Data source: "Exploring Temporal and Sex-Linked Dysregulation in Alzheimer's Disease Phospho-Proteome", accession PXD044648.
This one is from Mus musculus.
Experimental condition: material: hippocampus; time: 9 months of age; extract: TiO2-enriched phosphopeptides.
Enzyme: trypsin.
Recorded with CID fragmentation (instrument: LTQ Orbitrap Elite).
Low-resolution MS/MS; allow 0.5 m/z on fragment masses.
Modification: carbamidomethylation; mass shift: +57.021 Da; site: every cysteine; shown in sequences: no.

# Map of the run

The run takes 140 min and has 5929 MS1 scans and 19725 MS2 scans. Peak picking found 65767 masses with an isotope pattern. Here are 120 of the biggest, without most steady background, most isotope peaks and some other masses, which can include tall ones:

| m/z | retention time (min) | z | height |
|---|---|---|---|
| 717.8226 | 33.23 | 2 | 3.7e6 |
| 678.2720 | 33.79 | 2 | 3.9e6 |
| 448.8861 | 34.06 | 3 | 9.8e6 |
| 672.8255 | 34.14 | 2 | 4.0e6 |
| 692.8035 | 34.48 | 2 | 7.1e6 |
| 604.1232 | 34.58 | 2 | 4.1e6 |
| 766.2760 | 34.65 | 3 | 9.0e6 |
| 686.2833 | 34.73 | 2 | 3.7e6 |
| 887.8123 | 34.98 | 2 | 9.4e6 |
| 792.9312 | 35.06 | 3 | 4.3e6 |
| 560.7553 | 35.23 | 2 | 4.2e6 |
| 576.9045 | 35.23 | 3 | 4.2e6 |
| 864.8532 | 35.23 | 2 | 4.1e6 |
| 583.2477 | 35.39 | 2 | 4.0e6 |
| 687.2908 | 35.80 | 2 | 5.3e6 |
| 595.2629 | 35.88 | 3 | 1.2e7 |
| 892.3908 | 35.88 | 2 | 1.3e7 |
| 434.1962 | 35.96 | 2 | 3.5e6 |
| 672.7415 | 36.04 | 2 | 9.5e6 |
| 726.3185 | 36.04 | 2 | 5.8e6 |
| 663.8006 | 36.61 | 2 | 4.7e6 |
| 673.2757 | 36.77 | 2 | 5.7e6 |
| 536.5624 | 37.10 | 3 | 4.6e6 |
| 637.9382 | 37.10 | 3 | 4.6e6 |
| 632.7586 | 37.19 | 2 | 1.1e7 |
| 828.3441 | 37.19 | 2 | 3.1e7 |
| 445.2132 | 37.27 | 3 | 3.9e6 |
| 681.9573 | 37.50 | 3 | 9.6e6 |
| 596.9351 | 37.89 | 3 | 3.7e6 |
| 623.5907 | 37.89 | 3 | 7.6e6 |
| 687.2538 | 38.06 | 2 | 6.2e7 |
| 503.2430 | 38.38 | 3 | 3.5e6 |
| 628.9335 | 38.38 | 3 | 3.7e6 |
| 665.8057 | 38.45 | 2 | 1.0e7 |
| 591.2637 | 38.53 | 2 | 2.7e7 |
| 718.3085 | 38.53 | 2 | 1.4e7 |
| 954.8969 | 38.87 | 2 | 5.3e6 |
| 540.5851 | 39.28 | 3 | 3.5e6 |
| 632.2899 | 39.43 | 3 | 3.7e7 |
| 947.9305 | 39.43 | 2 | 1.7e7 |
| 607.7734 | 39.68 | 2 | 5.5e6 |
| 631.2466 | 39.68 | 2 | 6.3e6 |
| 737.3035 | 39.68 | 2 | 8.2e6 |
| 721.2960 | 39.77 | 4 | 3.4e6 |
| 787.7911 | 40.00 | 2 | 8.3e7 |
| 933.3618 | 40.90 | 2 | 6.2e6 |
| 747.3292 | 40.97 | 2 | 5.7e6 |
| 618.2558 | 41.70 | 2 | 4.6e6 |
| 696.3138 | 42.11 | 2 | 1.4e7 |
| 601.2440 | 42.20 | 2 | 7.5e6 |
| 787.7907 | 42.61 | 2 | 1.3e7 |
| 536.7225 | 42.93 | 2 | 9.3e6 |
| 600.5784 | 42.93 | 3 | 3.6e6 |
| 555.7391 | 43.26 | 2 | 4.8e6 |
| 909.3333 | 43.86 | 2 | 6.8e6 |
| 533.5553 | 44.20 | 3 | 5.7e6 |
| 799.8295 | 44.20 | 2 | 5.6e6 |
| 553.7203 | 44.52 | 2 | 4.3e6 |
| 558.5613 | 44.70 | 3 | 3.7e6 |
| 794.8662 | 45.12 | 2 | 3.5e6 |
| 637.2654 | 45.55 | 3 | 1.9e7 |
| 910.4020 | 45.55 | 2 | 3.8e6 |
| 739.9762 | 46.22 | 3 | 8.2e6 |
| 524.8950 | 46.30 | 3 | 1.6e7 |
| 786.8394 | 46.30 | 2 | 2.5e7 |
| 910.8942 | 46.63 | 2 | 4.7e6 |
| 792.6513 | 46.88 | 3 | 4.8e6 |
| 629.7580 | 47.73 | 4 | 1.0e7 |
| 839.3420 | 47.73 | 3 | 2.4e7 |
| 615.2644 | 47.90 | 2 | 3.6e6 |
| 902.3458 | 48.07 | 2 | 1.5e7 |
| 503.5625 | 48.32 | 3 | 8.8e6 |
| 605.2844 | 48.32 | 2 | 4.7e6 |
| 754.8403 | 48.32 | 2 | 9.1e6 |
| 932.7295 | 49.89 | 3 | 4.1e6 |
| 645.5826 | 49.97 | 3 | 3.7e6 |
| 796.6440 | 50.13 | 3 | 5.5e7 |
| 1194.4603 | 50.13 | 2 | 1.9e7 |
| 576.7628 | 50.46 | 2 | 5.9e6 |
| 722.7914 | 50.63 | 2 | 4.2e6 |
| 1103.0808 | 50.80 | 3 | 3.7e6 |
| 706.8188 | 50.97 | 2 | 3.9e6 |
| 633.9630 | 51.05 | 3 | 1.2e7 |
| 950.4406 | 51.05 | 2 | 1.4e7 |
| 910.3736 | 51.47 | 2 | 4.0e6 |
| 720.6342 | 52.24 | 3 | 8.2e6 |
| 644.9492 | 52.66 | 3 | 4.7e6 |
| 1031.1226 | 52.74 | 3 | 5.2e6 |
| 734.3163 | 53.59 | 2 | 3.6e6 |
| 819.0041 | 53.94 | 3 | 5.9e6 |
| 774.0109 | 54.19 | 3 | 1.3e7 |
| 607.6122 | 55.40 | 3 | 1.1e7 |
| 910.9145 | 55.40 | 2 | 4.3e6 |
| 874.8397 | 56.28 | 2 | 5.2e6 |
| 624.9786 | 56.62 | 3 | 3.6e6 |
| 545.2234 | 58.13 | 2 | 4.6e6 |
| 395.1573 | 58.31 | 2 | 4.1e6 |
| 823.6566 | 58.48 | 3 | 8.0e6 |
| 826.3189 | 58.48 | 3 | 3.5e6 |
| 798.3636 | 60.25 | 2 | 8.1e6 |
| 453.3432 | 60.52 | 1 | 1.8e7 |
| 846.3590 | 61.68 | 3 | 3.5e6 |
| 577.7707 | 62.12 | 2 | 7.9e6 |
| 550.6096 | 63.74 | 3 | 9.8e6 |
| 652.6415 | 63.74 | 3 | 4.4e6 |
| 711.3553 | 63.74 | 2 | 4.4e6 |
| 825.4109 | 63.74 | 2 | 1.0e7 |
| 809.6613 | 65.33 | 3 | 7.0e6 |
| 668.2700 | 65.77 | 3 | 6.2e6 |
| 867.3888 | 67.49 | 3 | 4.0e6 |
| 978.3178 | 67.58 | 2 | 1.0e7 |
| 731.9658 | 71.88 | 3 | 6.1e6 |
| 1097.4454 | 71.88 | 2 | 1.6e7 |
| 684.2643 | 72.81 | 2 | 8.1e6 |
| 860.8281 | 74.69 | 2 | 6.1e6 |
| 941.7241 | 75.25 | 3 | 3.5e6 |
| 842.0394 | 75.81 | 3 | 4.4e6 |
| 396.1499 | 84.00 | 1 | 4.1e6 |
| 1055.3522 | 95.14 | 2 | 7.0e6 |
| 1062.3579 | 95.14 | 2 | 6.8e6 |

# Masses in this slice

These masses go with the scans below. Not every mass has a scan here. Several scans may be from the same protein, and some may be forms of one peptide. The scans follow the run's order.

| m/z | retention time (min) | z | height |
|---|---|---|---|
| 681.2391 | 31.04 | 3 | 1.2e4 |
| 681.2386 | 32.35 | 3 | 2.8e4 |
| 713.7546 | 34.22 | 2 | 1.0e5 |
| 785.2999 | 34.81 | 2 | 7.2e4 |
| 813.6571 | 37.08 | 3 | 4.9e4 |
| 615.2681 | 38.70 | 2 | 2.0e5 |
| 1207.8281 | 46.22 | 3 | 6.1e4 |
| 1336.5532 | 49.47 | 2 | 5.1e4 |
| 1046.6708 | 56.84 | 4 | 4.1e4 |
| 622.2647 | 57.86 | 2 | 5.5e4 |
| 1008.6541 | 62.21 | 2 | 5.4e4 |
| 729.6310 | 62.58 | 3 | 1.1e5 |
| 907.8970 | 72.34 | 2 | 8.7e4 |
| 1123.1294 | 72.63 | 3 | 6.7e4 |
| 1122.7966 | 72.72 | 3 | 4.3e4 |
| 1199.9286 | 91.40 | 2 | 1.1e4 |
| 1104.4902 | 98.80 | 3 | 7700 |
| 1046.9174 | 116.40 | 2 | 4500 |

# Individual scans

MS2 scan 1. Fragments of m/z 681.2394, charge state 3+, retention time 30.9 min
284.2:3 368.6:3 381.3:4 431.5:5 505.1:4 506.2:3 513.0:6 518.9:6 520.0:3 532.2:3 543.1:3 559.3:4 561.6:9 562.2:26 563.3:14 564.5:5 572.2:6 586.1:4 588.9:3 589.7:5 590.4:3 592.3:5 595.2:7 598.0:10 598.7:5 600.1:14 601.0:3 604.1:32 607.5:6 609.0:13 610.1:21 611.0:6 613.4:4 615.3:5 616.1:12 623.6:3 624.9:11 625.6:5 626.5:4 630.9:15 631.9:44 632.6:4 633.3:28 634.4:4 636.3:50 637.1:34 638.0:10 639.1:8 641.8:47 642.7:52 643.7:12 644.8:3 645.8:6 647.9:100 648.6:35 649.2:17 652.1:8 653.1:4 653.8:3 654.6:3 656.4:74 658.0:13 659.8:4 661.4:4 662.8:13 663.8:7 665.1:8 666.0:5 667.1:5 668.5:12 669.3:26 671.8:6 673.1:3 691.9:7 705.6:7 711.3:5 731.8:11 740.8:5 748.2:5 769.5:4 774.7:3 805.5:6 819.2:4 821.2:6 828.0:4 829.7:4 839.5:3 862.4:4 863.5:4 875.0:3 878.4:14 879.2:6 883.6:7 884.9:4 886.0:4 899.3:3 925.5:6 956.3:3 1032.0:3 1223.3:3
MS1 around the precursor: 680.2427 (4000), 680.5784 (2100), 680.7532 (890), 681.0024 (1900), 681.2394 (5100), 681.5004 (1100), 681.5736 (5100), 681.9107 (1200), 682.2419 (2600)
Ions assigned: 505.1 = y4, 562.2 = y5, 610.1 = b10-H2O²⁺, 616.1 = y6-NH3, 633.3 = y6, 634.4 = y6+i, 647.9 = b11²⁺, 648.6 = p-H3PO4³⁺, 656.4 = b12-H3PO4²⁺, 658.0 = y13-H3PO4²⁺, 691.9 = b13-H3PO4²⁺, 731.8 = b13-H2O²⁺, 805.5 = y8, 862.4 = y9
Best hit: EEENKS(ph)SS(ph)EGGDAGNDTR [long shot, 35%] or EEENKSS(ph)S(ph)EGGDAGNDTR [long shot, 30%] or EEENKS(ph)S(ph)SEGGDAGNDTR [long shot, 30%]
Source protein: Hepatoma-derived growth factor-related protein 3 (Hdgfl3, Q9JMG7)

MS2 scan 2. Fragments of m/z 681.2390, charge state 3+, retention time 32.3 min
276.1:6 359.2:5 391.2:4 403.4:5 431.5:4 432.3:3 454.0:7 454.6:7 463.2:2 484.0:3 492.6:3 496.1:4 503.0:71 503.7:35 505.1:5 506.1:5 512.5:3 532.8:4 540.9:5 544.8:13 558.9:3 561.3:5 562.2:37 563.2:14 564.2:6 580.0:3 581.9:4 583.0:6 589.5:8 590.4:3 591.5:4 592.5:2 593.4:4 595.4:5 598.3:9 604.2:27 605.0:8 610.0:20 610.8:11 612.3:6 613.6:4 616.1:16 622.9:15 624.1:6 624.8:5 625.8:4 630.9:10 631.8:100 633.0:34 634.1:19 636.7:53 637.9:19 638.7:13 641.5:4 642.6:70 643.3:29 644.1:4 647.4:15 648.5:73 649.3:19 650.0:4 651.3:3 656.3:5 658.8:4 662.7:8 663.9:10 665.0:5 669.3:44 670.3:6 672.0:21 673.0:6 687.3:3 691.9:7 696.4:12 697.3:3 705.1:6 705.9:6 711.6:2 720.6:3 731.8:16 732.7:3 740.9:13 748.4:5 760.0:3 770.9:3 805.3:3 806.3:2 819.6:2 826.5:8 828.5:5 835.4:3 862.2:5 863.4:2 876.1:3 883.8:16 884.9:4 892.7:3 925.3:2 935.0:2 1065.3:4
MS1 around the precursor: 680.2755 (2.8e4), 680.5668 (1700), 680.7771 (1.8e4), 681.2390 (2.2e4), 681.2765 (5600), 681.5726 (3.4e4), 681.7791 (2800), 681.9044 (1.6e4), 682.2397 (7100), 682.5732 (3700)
Ions assigned: 276.1 = y2, 391.2 = y3, 562.2 = y5, 563.2 = y5+i, 648.5 = p-H3PO4³⁺, 656.3 = b12-H3PO4²⁺, 691.9 = b13-H3PO4²⁺, 696.4 = b12-H2O²⁺, 731.8 = b13-H2O²⁺, 740.9 = b13²⁺, 748.4 = y7, 805.3 = y8
Best hit: EEENKS(ph)SS(ph)EGGDAGNDTR [toss-up, 40%] or EEENKSS(ph)S(ph)EGGDAGNDTR [long shot, 35%] or EEENKS(ph)S(ph)SEGGDAGNDTR [long shot, 25%]
Source protein: Hepatoma-derived growth factor-related protein 3 (Hdgfl3, Q9JMG7)

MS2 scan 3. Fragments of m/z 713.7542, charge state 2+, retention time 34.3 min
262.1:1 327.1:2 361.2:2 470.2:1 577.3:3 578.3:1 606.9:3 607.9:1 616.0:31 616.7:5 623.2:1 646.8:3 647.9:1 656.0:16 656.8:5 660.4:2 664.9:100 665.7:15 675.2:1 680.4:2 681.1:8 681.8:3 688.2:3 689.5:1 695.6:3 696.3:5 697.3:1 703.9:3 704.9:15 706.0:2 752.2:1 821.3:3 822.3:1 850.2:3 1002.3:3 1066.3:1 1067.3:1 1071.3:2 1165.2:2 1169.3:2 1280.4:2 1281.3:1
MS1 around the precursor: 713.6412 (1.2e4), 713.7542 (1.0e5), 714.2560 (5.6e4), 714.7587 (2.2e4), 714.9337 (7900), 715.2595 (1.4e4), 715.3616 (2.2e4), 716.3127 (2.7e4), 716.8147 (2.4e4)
Ions assigned: 262.1 = y2, 327.1 = b3-H3PO4, 361.2 = y3, 577.3 = y5, 578.3 = y5+i, 623.2 = b5-H3PO4, 664.9 = p-H3PO4²⁺, 688.2 = y6-H2O, 704.9 = p-H2O²⁺, 752.2 = b6-H3PO4, 821.3 = y7, 822.3 = y7+i, 850.2 = b6, 1002.3 = y8, 1066.3 = b8, 1067.3 = b9-H3PO4, 1071.3 = y9-H3PO4
Best hit: KES(ph)T(ph)DESEVDK [near certain, 99%]
Source protein: Leucine-rich repeat-containing protein 7 (Lrrc7, Q80TE7)

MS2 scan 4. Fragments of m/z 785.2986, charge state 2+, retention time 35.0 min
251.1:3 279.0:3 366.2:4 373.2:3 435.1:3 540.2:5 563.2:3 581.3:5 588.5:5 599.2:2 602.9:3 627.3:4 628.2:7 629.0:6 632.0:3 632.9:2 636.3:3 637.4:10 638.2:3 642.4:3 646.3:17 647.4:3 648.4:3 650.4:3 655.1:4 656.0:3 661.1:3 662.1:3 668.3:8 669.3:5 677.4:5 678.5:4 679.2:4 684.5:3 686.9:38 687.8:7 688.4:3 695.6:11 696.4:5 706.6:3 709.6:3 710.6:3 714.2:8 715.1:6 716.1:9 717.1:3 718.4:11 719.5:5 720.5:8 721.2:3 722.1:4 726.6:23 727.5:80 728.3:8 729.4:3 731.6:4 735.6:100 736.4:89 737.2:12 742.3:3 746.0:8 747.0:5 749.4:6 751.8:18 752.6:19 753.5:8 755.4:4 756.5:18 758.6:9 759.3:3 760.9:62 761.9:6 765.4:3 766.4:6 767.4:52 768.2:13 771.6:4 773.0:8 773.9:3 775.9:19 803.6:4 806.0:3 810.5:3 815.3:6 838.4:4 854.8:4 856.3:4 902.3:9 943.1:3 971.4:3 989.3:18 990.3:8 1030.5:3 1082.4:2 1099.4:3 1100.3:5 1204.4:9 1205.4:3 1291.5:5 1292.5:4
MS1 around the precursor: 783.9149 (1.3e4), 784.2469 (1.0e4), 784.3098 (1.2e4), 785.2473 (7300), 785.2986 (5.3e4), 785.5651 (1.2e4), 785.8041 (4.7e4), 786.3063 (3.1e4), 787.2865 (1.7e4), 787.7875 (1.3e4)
Ions assigned: 251.1 = a2, 279.0 = b2, 366.2 = b3, 373.2 = y3, 435.1 = b4-H2O, 540.2 = y4, 563.2 = b5-H2O, 581.3 = b5, 627.3 = y5, 637.4 = y12-H2O²⁺, 646.3 = y12²⁺, 668.3 = b6, 669.3 = b6+i, 714.2 = y6, 727.5 = y13²⁺, 815.3 = y7, 838.4 = b8-H2O, 856.3 = b8, 902.3 = y8, 971.4 = y9-H2O, 989.3 = y9, 990.3 = y9+i, 1030.5 = b10, 1204.4 = y11, 1205.4 = y11+i, 1291.5 = y12, 1292.5 = y12+i
Best hit: DYSSQSSTSSS(ph)PEK [very likely, 95%]
Source protein: 480-kDa ankyrinG (Ank3, W6PPR4)

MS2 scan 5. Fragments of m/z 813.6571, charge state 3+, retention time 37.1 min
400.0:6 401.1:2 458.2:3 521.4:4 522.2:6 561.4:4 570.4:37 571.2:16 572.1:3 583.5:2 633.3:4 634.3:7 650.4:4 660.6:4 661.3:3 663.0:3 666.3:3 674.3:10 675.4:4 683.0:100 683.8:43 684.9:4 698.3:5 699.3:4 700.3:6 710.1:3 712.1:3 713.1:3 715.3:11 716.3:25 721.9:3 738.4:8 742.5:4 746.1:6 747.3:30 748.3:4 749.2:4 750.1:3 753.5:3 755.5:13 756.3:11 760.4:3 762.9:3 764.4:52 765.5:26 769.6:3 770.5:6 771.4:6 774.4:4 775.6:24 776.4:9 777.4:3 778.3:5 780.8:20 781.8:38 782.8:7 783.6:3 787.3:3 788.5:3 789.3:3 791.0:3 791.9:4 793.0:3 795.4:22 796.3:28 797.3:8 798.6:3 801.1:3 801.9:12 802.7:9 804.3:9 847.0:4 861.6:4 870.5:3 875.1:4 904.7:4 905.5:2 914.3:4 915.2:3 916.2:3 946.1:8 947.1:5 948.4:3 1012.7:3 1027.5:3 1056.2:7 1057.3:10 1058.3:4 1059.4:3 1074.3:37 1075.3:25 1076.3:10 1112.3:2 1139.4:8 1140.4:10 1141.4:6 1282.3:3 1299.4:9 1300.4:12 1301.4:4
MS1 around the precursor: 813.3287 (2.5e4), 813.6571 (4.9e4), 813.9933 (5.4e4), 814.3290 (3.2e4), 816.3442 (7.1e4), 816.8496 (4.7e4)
Ions assigned: 674.3 = y12-H2O²⁺, 683.0 = y12²⁺, 700.3 = y6, 747.3 = y13²⁺, 1074.3 = b11, 1075.3 = b11+i, 1140.4 = y10, 1141.4 = y10+i, 1299.4 = b13
Best hit: DGGGENTDEAQPQPQSQSPS(ph)SN(deam)K [toss-up, 50%] or DGGGENTDEAQ(deam)PQPQSQSPS(ph)SNK [long shot, 25%] or DGGGENTDEAQPQPQSQ(deam)SPS(ph)SNK [long shot, 10%]
Source protein: Serine/threonine-protein phosphatase 2A 56 kDa regulatory subunit (Ppp2r5d, Q7TNL5), if the peptide is right

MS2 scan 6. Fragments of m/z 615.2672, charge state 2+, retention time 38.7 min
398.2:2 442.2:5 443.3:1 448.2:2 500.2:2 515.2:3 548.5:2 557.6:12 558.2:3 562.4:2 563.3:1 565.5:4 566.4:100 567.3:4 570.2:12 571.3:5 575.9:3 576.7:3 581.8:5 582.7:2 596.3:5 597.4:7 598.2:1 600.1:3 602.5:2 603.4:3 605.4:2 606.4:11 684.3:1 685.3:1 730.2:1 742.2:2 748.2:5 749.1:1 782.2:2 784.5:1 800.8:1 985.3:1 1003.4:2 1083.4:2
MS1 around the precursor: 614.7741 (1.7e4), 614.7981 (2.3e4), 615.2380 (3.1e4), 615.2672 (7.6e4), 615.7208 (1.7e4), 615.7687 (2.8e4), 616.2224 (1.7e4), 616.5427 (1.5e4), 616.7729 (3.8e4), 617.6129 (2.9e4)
Ions assigned: 448.2 = y4, 566.4 = p-H3PO4²⁺, 606.4 = p-H2O²⁺, 684.3 = b6-H3PO4, 782.2 = b6, 985.3 = b9-H3PO4, 1003.4 = y9-H3PO4
Best hit: KEELS(ph)DSVDK [very likely, 95%]
Source protein: Transcriptional regulator ATRX (Atrx, Q61687)

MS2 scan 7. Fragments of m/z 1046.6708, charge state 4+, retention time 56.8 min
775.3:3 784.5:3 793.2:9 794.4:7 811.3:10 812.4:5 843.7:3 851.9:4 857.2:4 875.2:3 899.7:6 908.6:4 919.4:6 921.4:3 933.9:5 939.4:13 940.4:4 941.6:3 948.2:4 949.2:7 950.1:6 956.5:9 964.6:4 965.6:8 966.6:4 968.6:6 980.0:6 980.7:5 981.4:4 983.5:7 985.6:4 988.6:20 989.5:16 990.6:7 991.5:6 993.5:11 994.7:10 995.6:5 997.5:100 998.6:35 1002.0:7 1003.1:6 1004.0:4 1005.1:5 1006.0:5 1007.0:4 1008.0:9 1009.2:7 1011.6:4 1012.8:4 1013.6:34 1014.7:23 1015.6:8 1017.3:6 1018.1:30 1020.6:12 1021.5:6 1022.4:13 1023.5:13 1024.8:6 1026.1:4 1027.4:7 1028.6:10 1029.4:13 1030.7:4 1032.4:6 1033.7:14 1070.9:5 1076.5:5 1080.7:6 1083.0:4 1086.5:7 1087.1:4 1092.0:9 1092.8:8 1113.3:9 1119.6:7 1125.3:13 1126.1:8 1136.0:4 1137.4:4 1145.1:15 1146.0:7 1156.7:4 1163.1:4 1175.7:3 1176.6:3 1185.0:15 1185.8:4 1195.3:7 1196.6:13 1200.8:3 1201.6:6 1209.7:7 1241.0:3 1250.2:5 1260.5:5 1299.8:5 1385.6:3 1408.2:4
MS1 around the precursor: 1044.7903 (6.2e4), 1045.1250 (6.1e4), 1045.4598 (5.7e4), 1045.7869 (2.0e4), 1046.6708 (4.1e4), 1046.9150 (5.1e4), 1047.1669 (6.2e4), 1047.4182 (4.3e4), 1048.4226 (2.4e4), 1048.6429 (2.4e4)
Ions assigned: 811.3 = b7, 812.4 = b7+i, 939.4 = b8, 940.4 = b8+i, 997.5 = y28³⁺, 1022.4 = p-H3PO4⁴⁺, 1023.5 = y19²⁺, 1125.3 = y31³⁺, 1145.1 = y22²⁺, 1196.6 = y33³⁺
Best hit: FTGYQTIQQQS(ph)SSETEGEGGNTADASS(ph)EEEGDRVEDGK [long shot, 10%] or FTGYQTIQQQSSS(ph)ETEGEGGNTADASS(ph)EEEGDRVEDGK [long shot, 10%] or FTGYQTIQQQSS(ph)SETEGEGGNTADASS(ph)EEEGDRVEDGK [long shot, 10%] or FTGYQTIQQQS(ph)SSETEGEGGNTADAS(ph)SEEEGDRVEDGK [long shot, 10%]
Source protein: Hepatoma-derived growth factor-related protein 3 (Hdgfl3, Q9JMG7), if the peptide is right

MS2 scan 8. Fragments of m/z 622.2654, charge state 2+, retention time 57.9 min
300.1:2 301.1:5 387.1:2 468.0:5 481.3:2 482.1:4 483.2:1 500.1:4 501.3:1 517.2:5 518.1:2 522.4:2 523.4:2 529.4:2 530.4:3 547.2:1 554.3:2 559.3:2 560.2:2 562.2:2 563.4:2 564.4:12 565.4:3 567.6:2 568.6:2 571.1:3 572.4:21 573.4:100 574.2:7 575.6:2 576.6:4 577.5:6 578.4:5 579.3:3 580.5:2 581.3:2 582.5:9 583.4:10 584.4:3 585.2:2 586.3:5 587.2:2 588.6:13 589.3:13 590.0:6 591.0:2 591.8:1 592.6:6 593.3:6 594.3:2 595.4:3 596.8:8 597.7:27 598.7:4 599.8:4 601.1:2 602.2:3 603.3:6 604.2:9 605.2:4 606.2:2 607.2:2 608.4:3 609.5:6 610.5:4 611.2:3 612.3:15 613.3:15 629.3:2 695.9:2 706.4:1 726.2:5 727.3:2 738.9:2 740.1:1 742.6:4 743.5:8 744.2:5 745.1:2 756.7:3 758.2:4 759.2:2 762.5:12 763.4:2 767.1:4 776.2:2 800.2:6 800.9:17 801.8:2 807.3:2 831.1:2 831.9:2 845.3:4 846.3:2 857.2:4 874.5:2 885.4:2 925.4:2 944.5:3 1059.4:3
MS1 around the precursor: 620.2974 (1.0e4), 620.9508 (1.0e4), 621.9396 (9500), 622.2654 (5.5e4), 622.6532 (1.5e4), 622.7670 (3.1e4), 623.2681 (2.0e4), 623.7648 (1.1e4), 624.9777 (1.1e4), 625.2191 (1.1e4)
Ions assigned: 300.1 = b3, 301.1 = y3, 468.0 = y4, 500.1 = b5, 517.2 = y5-H3PO4, 518.1 = y5-H3PO4+i, 573.4 = p-H3PO4²⁺, 611.2 = b6-H2O, 726.2 = y6-H2O, 758.2 = b7-H2O, 776.2 = b7, 845.3 = b8-H3PO4, 944.5 = y8, 1059.4 = y9
Best hit: SPDSLEFS(ph)PGK [near certain, 99%]
Source protein: 480-kDa ankyrinG (Ank3, W6PPR4)

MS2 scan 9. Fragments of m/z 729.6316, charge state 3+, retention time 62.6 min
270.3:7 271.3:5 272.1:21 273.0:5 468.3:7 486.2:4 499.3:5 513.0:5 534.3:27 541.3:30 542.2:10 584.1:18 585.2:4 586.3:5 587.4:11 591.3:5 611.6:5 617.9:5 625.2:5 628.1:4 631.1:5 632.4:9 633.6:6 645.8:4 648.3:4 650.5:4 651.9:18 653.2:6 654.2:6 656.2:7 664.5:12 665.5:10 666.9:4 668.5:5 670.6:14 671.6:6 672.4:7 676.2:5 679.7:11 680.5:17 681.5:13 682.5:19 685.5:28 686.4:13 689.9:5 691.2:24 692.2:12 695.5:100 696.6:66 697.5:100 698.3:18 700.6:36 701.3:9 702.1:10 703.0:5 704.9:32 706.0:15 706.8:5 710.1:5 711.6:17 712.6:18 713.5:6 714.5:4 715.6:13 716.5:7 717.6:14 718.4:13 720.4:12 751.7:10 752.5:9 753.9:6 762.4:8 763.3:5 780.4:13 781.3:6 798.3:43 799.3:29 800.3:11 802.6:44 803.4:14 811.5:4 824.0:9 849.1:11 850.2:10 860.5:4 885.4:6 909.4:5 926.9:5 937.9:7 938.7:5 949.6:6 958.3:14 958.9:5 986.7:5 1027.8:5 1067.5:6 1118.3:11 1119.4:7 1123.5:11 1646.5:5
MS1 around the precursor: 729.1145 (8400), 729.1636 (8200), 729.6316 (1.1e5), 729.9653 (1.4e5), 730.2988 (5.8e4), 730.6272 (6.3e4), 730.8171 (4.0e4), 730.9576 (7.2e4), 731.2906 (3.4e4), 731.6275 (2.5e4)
Ions assigned: 272.1 = y2, 486.2 = b5-H3PO4, 541.3 = y5, 542.2 = y5+i, 584.1 = b5, 585.2 = b5+i, 587.4 = y10²⁺, 651.9 = y11²⁺, 695.5 = y12²⁺, 700.6 = b7-H3PO4, 751.7 = y13²⁺, 780.4 = b7-H2O, 798.3 = b7, 802.6 = y14²⁺, 824.0 = b14²⁺, 885.4 = b8, 909.4 = b17-H3PO4²⁺, 1646.5 = b14
Best hit: SSS(ph)EITLSECDVEEPGDPR [toss-up, 50%] or SS(ph)SEITLSECDVEEPGDPR [toss-up, 40%] or S(ph)SSEITLSECDVEEPGDPR [long shot, 5%]
Source protein: Signal-induced proliferation-associated 1-like protein 3 (Sipa1l3, G3X9J0)

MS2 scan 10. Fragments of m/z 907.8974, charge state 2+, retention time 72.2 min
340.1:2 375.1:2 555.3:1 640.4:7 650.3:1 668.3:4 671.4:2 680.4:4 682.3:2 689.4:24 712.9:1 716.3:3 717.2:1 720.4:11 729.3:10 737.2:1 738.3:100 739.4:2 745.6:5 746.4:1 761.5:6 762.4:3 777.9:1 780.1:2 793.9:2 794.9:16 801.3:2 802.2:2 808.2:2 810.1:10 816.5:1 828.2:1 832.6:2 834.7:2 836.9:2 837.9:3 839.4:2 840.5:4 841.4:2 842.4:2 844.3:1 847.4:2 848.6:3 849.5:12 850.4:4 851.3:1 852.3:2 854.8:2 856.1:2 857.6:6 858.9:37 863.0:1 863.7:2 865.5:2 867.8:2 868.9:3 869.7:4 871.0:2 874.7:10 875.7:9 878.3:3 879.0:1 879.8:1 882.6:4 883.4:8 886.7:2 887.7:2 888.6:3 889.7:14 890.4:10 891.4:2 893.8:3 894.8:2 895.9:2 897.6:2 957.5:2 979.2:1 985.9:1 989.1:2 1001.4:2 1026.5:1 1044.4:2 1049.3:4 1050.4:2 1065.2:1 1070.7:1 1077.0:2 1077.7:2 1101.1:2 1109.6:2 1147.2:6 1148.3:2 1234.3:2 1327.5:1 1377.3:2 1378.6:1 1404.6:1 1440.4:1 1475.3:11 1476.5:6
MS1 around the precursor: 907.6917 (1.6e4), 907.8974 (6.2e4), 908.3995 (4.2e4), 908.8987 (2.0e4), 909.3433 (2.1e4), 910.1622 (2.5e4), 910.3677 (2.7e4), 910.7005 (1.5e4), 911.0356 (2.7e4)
Ions assigned: 340.1 = b3, 375.1 = y3, 640.4 = a7, 668.3 = b7, 689.4 = y13-H3PO4²⁺ or y12²⁺, 716.3 = y6, 717.2 = y6+i, 729.3 = y13-H2O²⁺, 738.3 = y13²⁺, 794.9 = y14²⁺, 858.9 = p-H3PO4²⁺, 883.4 = y7, 1001.4 = b10-H3PO4, 1049.3 = y9-H3PO4, 1147.2 = y9, 1148.3 = y9+i, 1377.3 = y13-H3PO4, 1475.3 = y13, 1476.5 = y13+i
Best hit: LLLPGSSPS(ph)S(ph)PEDEVK [very likely, 95%]
Source protein: Protein furry homolog (Fry, E9Q8I9)

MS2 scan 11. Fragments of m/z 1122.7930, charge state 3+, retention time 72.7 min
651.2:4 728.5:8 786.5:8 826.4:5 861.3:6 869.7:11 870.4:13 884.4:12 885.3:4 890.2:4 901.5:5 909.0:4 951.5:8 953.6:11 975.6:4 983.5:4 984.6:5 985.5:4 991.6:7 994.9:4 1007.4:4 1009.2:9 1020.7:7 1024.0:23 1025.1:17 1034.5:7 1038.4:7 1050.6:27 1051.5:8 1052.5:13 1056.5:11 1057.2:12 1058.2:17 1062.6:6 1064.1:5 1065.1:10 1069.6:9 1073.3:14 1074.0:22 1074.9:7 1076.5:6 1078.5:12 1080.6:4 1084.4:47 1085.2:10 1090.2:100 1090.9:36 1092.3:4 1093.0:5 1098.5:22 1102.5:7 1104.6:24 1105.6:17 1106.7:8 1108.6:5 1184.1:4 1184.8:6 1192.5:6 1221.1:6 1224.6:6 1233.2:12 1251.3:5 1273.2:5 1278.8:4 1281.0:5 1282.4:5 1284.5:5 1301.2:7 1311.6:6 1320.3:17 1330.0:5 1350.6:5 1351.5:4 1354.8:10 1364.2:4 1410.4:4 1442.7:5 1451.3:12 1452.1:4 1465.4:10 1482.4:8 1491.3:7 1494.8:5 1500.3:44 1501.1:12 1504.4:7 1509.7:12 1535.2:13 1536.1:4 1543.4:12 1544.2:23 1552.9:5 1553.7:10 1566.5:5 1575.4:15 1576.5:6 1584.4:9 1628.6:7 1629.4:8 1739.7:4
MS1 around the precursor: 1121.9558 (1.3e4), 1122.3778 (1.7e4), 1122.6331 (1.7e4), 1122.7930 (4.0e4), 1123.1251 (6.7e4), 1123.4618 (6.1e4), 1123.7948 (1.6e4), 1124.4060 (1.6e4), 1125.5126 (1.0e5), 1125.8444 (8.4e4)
Ions assigned: 869.7 = y15²⁺, 884.4 = y7, 951.5 = y16²⁺, 983.5 = y8, 1009.2 = y17²⁺, 1073.3 = y18²⁺, 1084.4 = y9, 1090.2 = p-H3PO4³⁺, 1093.0 = b21-H3PO4²⁺, 1233.2 = y22-H3PO4²⁺ or b23-H2O²⁺, 1320.3 = b24²⁺, 1350.6 = b13, 1351.5 = b13+i, 1354.8 = b25-H3PO4²⁺, 1451.3 = y26-H3PO4²⁺ or y25²⁺, 1500.3 = y26²⁺, 1553.7 = y14-H2O, 1584.4 = y28²⁺, 1628.6 = b15, 1629.4 = b15+i
Best hit: AQPAPPELNSESEDYS(ph)PSSSETVRS(ph)PNSPF [toss-up, 40%] or AQPAPPELNSESEDYS(ph)PSSSETVRSPNS(ph)PF [long shot, 20%] or AQPAPPELNSESEDYSPS(ph)SSETVRS(ph)PNSPF [long shot, 10%] or AQPAPPELNSESEDYSPSS(ph)SETVRS(ph)PNSPF [long shot, 10%]
Source protein: Serine/threonine-protein kinase DCLK1 (Dclk1, Q9JLM8)

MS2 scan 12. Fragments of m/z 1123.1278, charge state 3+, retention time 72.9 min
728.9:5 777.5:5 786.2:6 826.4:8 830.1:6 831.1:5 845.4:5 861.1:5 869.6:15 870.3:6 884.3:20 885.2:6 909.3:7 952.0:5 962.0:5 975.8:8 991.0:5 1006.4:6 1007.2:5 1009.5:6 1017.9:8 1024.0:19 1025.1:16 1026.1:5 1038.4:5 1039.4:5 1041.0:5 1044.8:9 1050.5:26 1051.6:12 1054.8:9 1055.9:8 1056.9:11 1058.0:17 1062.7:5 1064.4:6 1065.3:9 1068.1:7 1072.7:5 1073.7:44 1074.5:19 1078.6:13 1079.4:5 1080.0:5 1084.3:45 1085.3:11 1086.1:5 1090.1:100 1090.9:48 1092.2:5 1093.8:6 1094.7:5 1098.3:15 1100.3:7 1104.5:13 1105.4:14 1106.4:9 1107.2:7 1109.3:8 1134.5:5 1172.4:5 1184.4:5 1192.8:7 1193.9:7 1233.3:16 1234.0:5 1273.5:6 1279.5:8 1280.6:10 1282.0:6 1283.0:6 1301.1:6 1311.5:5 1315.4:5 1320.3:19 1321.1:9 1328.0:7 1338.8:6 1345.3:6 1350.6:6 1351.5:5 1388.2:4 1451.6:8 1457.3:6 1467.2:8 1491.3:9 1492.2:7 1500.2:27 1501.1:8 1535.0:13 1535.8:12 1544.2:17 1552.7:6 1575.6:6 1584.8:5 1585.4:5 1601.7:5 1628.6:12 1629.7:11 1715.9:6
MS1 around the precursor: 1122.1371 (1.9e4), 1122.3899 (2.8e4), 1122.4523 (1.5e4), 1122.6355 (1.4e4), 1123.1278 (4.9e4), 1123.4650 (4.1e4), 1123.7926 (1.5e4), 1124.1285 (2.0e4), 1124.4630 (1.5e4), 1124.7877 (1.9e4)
Ions assigned: 869.6 = y15²⁺, 884.3 = y7, 1073.7 = y18²⁺, 1084.3 = y9, 1085.3 = y9+i, 1090.1 = p-H3PO4³⁺, 1134.5 = b11, 1282.0 = y22²⁺, 1320.3 = b24²⁺, 1350.6 = b13, 1351.5 = b13+i, 1500.2 = y26²⁺, 1535.0 = y28-H3PO4²⁺, 1535.8 = y27²⁺, 1628.6 = b15, 1629.7 = b15+i
Best hit: AQPAPPELNSESEDYS(ph)PSSSETVRSPNS(ph)PF with an M+1 precursor [long shot, 15%] or AQPAPPELNSESEDYS(ph)PSSSETVRS(ph)PNSPF with an M+1 precursor [long shot, 15%] or AQPAPPELNSESEDYSPS(ph)SSETVRSPNS(ph)PF with an M+1 precursor [long shot, 15%] or AQPAPPELNSESEDYSPS(ph)SSETVRS(ph)PNSPF with an M+1 precursor [long shot, 10%]
Source protein: Serine/threonine-protein kinase DCLK1 (Dclk1, Q9JLM8), if the peptide is right

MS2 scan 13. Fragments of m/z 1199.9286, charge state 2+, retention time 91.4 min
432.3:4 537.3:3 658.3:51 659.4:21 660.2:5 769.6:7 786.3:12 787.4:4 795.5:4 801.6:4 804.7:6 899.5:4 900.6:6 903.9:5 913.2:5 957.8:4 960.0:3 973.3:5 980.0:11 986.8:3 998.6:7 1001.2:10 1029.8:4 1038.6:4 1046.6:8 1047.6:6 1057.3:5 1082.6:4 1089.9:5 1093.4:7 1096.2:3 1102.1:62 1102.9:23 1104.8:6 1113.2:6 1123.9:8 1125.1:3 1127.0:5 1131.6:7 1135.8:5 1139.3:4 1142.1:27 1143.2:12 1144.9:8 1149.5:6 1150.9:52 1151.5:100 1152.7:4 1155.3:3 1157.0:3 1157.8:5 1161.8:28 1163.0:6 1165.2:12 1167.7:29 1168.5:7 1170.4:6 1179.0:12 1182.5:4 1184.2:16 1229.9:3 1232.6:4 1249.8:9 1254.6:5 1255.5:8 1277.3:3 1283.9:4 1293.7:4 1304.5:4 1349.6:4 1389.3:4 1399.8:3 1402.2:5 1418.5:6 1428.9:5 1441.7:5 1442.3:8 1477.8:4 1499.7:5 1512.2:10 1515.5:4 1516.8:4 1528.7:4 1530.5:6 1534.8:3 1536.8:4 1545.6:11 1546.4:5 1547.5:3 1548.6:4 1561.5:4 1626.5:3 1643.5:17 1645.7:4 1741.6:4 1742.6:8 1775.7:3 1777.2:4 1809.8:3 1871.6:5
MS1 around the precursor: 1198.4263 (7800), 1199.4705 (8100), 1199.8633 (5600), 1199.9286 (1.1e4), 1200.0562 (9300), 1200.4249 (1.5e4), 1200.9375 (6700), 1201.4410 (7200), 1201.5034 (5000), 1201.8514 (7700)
Ions assigned: 432.3 = y3, 658.3 = y5, 659.4 = y5+i, 660.2 = b6-H3PO4, 786.3 = y6, 787.4 = y6+i, 899.5 = y7, 973.3 = a7, 1001.2 = b7, 1046.6 = y8, 1047.6 = y8+i, 1150.9 = p-H3PO4²⁺, 1255.5 = b10-H3PO4, 1402.2 = b11-H3PO4, 1515.5 = b12-H3PO4, 1643.5 = b13-H3PO4, 1741.6 = b13
Best hit: LS(ph)DCSDY(ph)S(ph)GQFLQPEAWR [long shot, 30%] or LS(ph)DCS(ph)DYS(ph)GQFLQPEAWR [long shot, 25%] or LSDCS(ph)DY(ph)S(ph)GQFLQPEAWR [long shot, 25%]
Source protein: Voltage-dependent calcium channel gamma-7 subunit (Cacng7, P62956), if the peptide is right

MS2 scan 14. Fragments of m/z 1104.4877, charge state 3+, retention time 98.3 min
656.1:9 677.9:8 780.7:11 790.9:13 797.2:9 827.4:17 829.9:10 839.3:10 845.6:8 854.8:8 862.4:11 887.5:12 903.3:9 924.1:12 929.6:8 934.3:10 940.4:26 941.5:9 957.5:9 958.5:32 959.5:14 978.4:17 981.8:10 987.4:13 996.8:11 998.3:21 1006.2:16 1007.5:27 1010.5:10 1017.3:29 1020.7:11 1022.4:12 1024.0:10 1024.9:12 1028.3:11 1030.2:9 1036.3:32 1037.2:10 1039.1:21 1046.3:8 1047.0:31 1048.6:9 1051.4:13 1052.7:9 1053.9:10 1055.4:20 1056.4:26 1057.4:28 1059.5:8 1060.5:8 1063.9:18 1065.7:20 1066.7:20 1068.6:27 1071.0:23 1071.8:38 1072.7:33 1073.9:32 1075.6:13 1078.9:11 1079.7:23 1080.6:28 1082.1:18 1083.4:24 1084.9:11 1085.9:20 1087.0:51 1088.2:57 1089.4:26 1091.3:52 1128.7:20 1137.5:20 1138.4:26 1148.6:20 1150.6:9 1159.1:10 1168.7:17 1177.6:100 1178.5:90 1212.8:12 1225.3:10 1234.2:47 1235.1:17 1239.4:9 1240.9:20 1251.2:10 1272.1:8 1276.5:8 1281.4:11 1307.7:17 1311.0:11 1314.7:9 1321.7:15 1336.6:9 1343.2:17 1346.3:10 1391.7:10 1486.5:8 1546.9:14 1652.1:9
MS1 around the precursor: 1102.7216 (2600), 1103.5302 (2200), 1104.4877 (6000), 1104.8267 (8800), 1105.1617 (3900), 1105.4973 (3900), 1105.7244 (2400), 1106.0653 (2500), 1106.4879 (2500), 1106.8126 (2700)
Ions assigned: 845.6 = b8, 958.5 = b9, 959.5 = b9+i, 1020.7 = b19²⁺, 1036.3 = y17²⁺, 1056.4 = y8, 1063.9 = b20²⁺, 1071.8 = p-H3PO4³⁺, 1079.7 = b21-H3PO4²⁺, 1177.6 = y20²⁺, 1234.2 = y21²⁺, 1276.5 = b23²⁺, 1307.7 = y22²⁺, 1343.2 = y23²⁺
Best hit: TPDSLIAFIPGQPS(ph)PIPEVSEES(ph)EEEEPK [likely, 65%] or TPDSLIAFIPGQPS(ph)PIPEVS(ph)EESEEEEPK [long shot, 15%] or TPDSLIAFIPGQPSPIPEVS(ph)EES(ph)EEEEPK [long shot, 10%]
Source protein: 480-kDa ankyrinG (Ank3, W6PPR4)

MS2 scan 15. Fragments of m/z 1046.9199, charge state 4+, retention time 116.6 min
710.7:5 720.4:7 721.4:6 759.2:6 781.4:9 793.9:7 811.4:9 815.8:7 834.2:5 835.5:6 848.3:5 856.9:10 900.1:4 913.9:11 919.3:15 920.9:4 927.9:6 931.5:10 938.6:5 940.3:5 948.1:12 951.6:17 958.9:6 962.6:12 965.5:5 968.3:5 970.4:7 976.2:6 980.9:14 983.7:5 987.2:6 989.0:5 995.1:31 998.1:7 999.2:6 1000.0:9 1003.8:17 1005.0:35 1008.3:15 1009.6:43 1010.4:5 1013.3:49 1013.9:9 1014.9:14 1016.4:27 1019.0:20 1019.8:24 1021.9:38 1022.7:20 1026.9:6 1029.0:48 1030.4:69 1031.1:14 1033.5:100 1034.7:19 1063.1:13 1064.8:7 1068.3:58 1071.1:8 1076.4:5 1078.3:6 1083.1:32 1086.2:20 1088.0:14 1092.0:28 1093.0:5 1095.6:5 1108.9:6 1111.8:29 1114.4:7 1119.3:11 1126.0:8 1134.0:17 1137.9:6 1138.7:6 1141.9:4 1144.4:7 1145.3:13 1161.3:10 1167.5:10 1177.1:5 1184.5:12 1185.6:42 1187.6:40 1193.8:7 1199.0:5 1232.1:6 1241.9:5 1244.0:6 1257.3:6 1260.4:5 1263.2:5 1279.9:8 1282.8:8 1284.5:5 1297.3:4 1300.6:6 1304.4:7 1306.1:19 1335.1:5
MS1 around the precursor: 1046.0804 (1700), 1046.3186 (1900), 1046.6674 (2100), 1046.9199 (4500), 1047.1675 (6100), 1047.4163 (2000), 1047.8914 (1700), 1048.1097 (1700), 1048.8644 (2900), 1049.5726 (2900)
Ions assigned: none made
Best hit: none found

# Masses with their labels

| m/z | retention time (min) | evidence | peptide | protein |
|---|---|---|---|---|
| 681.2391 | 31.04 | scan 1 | EEENKS(ph)SS(ph)EGGDAGNDTR (site uncertain) | Hdgfl3 |
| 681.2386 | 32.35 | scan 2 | EEENKS(ph)SS(ph)EGGDAGNDTR (site uncertain) | Hdgfl3 |
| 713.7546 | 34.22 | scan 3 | KES(ph)T(ph)DESEVDK | Lrrc7 |
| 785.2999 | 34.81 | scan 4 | DYSSQSSTSSS(ph)PEK | Ank3 |
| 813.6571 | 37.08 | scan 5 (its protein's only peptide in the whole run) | DGGGENTDEAQPQPQSQSPS(ph)SN(deam)K (only a guess) | Ppp2r5d, if the peptide is right (rests on one peptide) |
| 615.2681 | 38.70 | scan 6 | KEELS(ph)DSVDK | Atrx |
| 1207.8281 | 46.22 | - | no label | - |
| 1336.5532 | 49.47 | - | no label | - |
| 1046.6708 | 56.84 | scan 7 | FTGYQTIQQQS(ph)SSETEGEGGNTADASS(ph)EEEGDRVEDGK (only a guess) | Hdgfl3, if the peptide is right |
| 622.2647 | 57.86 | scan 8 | SPDSLEFS(ph)PGK | Ank3 |
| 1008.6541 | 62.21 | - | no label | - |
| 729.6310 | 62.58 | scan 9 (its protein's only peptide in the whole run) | SSS(ph)EITLSECDVEEPGDPR (site uncertain) | Sipa1l3 (rests on one peptide) |
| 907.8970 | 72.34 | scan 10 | LLLPGSSPS(ph)S(ph)PEDEVK | Fry |
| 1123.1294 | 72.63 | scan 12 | AQPAPPELNSESEDYS(ph)PSSSETVRSPNS(ph)PF with an M+1 precursor (only a guess) | Dclk1, if the peptide is right |
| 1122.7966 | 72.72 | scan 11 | AQPAPPELNSESEDYS(ph)PSSSETVRS(ph)PNSPF (site uncertain) | Dclk1 |
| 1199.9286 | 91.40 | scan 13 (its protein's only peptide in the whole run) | LS(ph)DCSDY(ph)S(ph)GQFLQPEAWR (only a guess) | Cacng7, if the peptide is right (rests on one peptide) |
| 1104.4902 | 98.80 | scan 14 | TPDSLIAFIPGQPS(ph)PIPEVSEES(ph)EEEEPK (site uncertain) | Ank3 |
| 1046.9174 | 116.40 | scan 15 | no label | - |

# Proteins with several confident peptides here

- Scans 4, 8 and 14: 3 peptides of 480-kDa ankyrinG (Ank3, W6PPR4). These scans cover residues 2610-2623, 3034-3044 and 3165-3193 of its 4332 residues.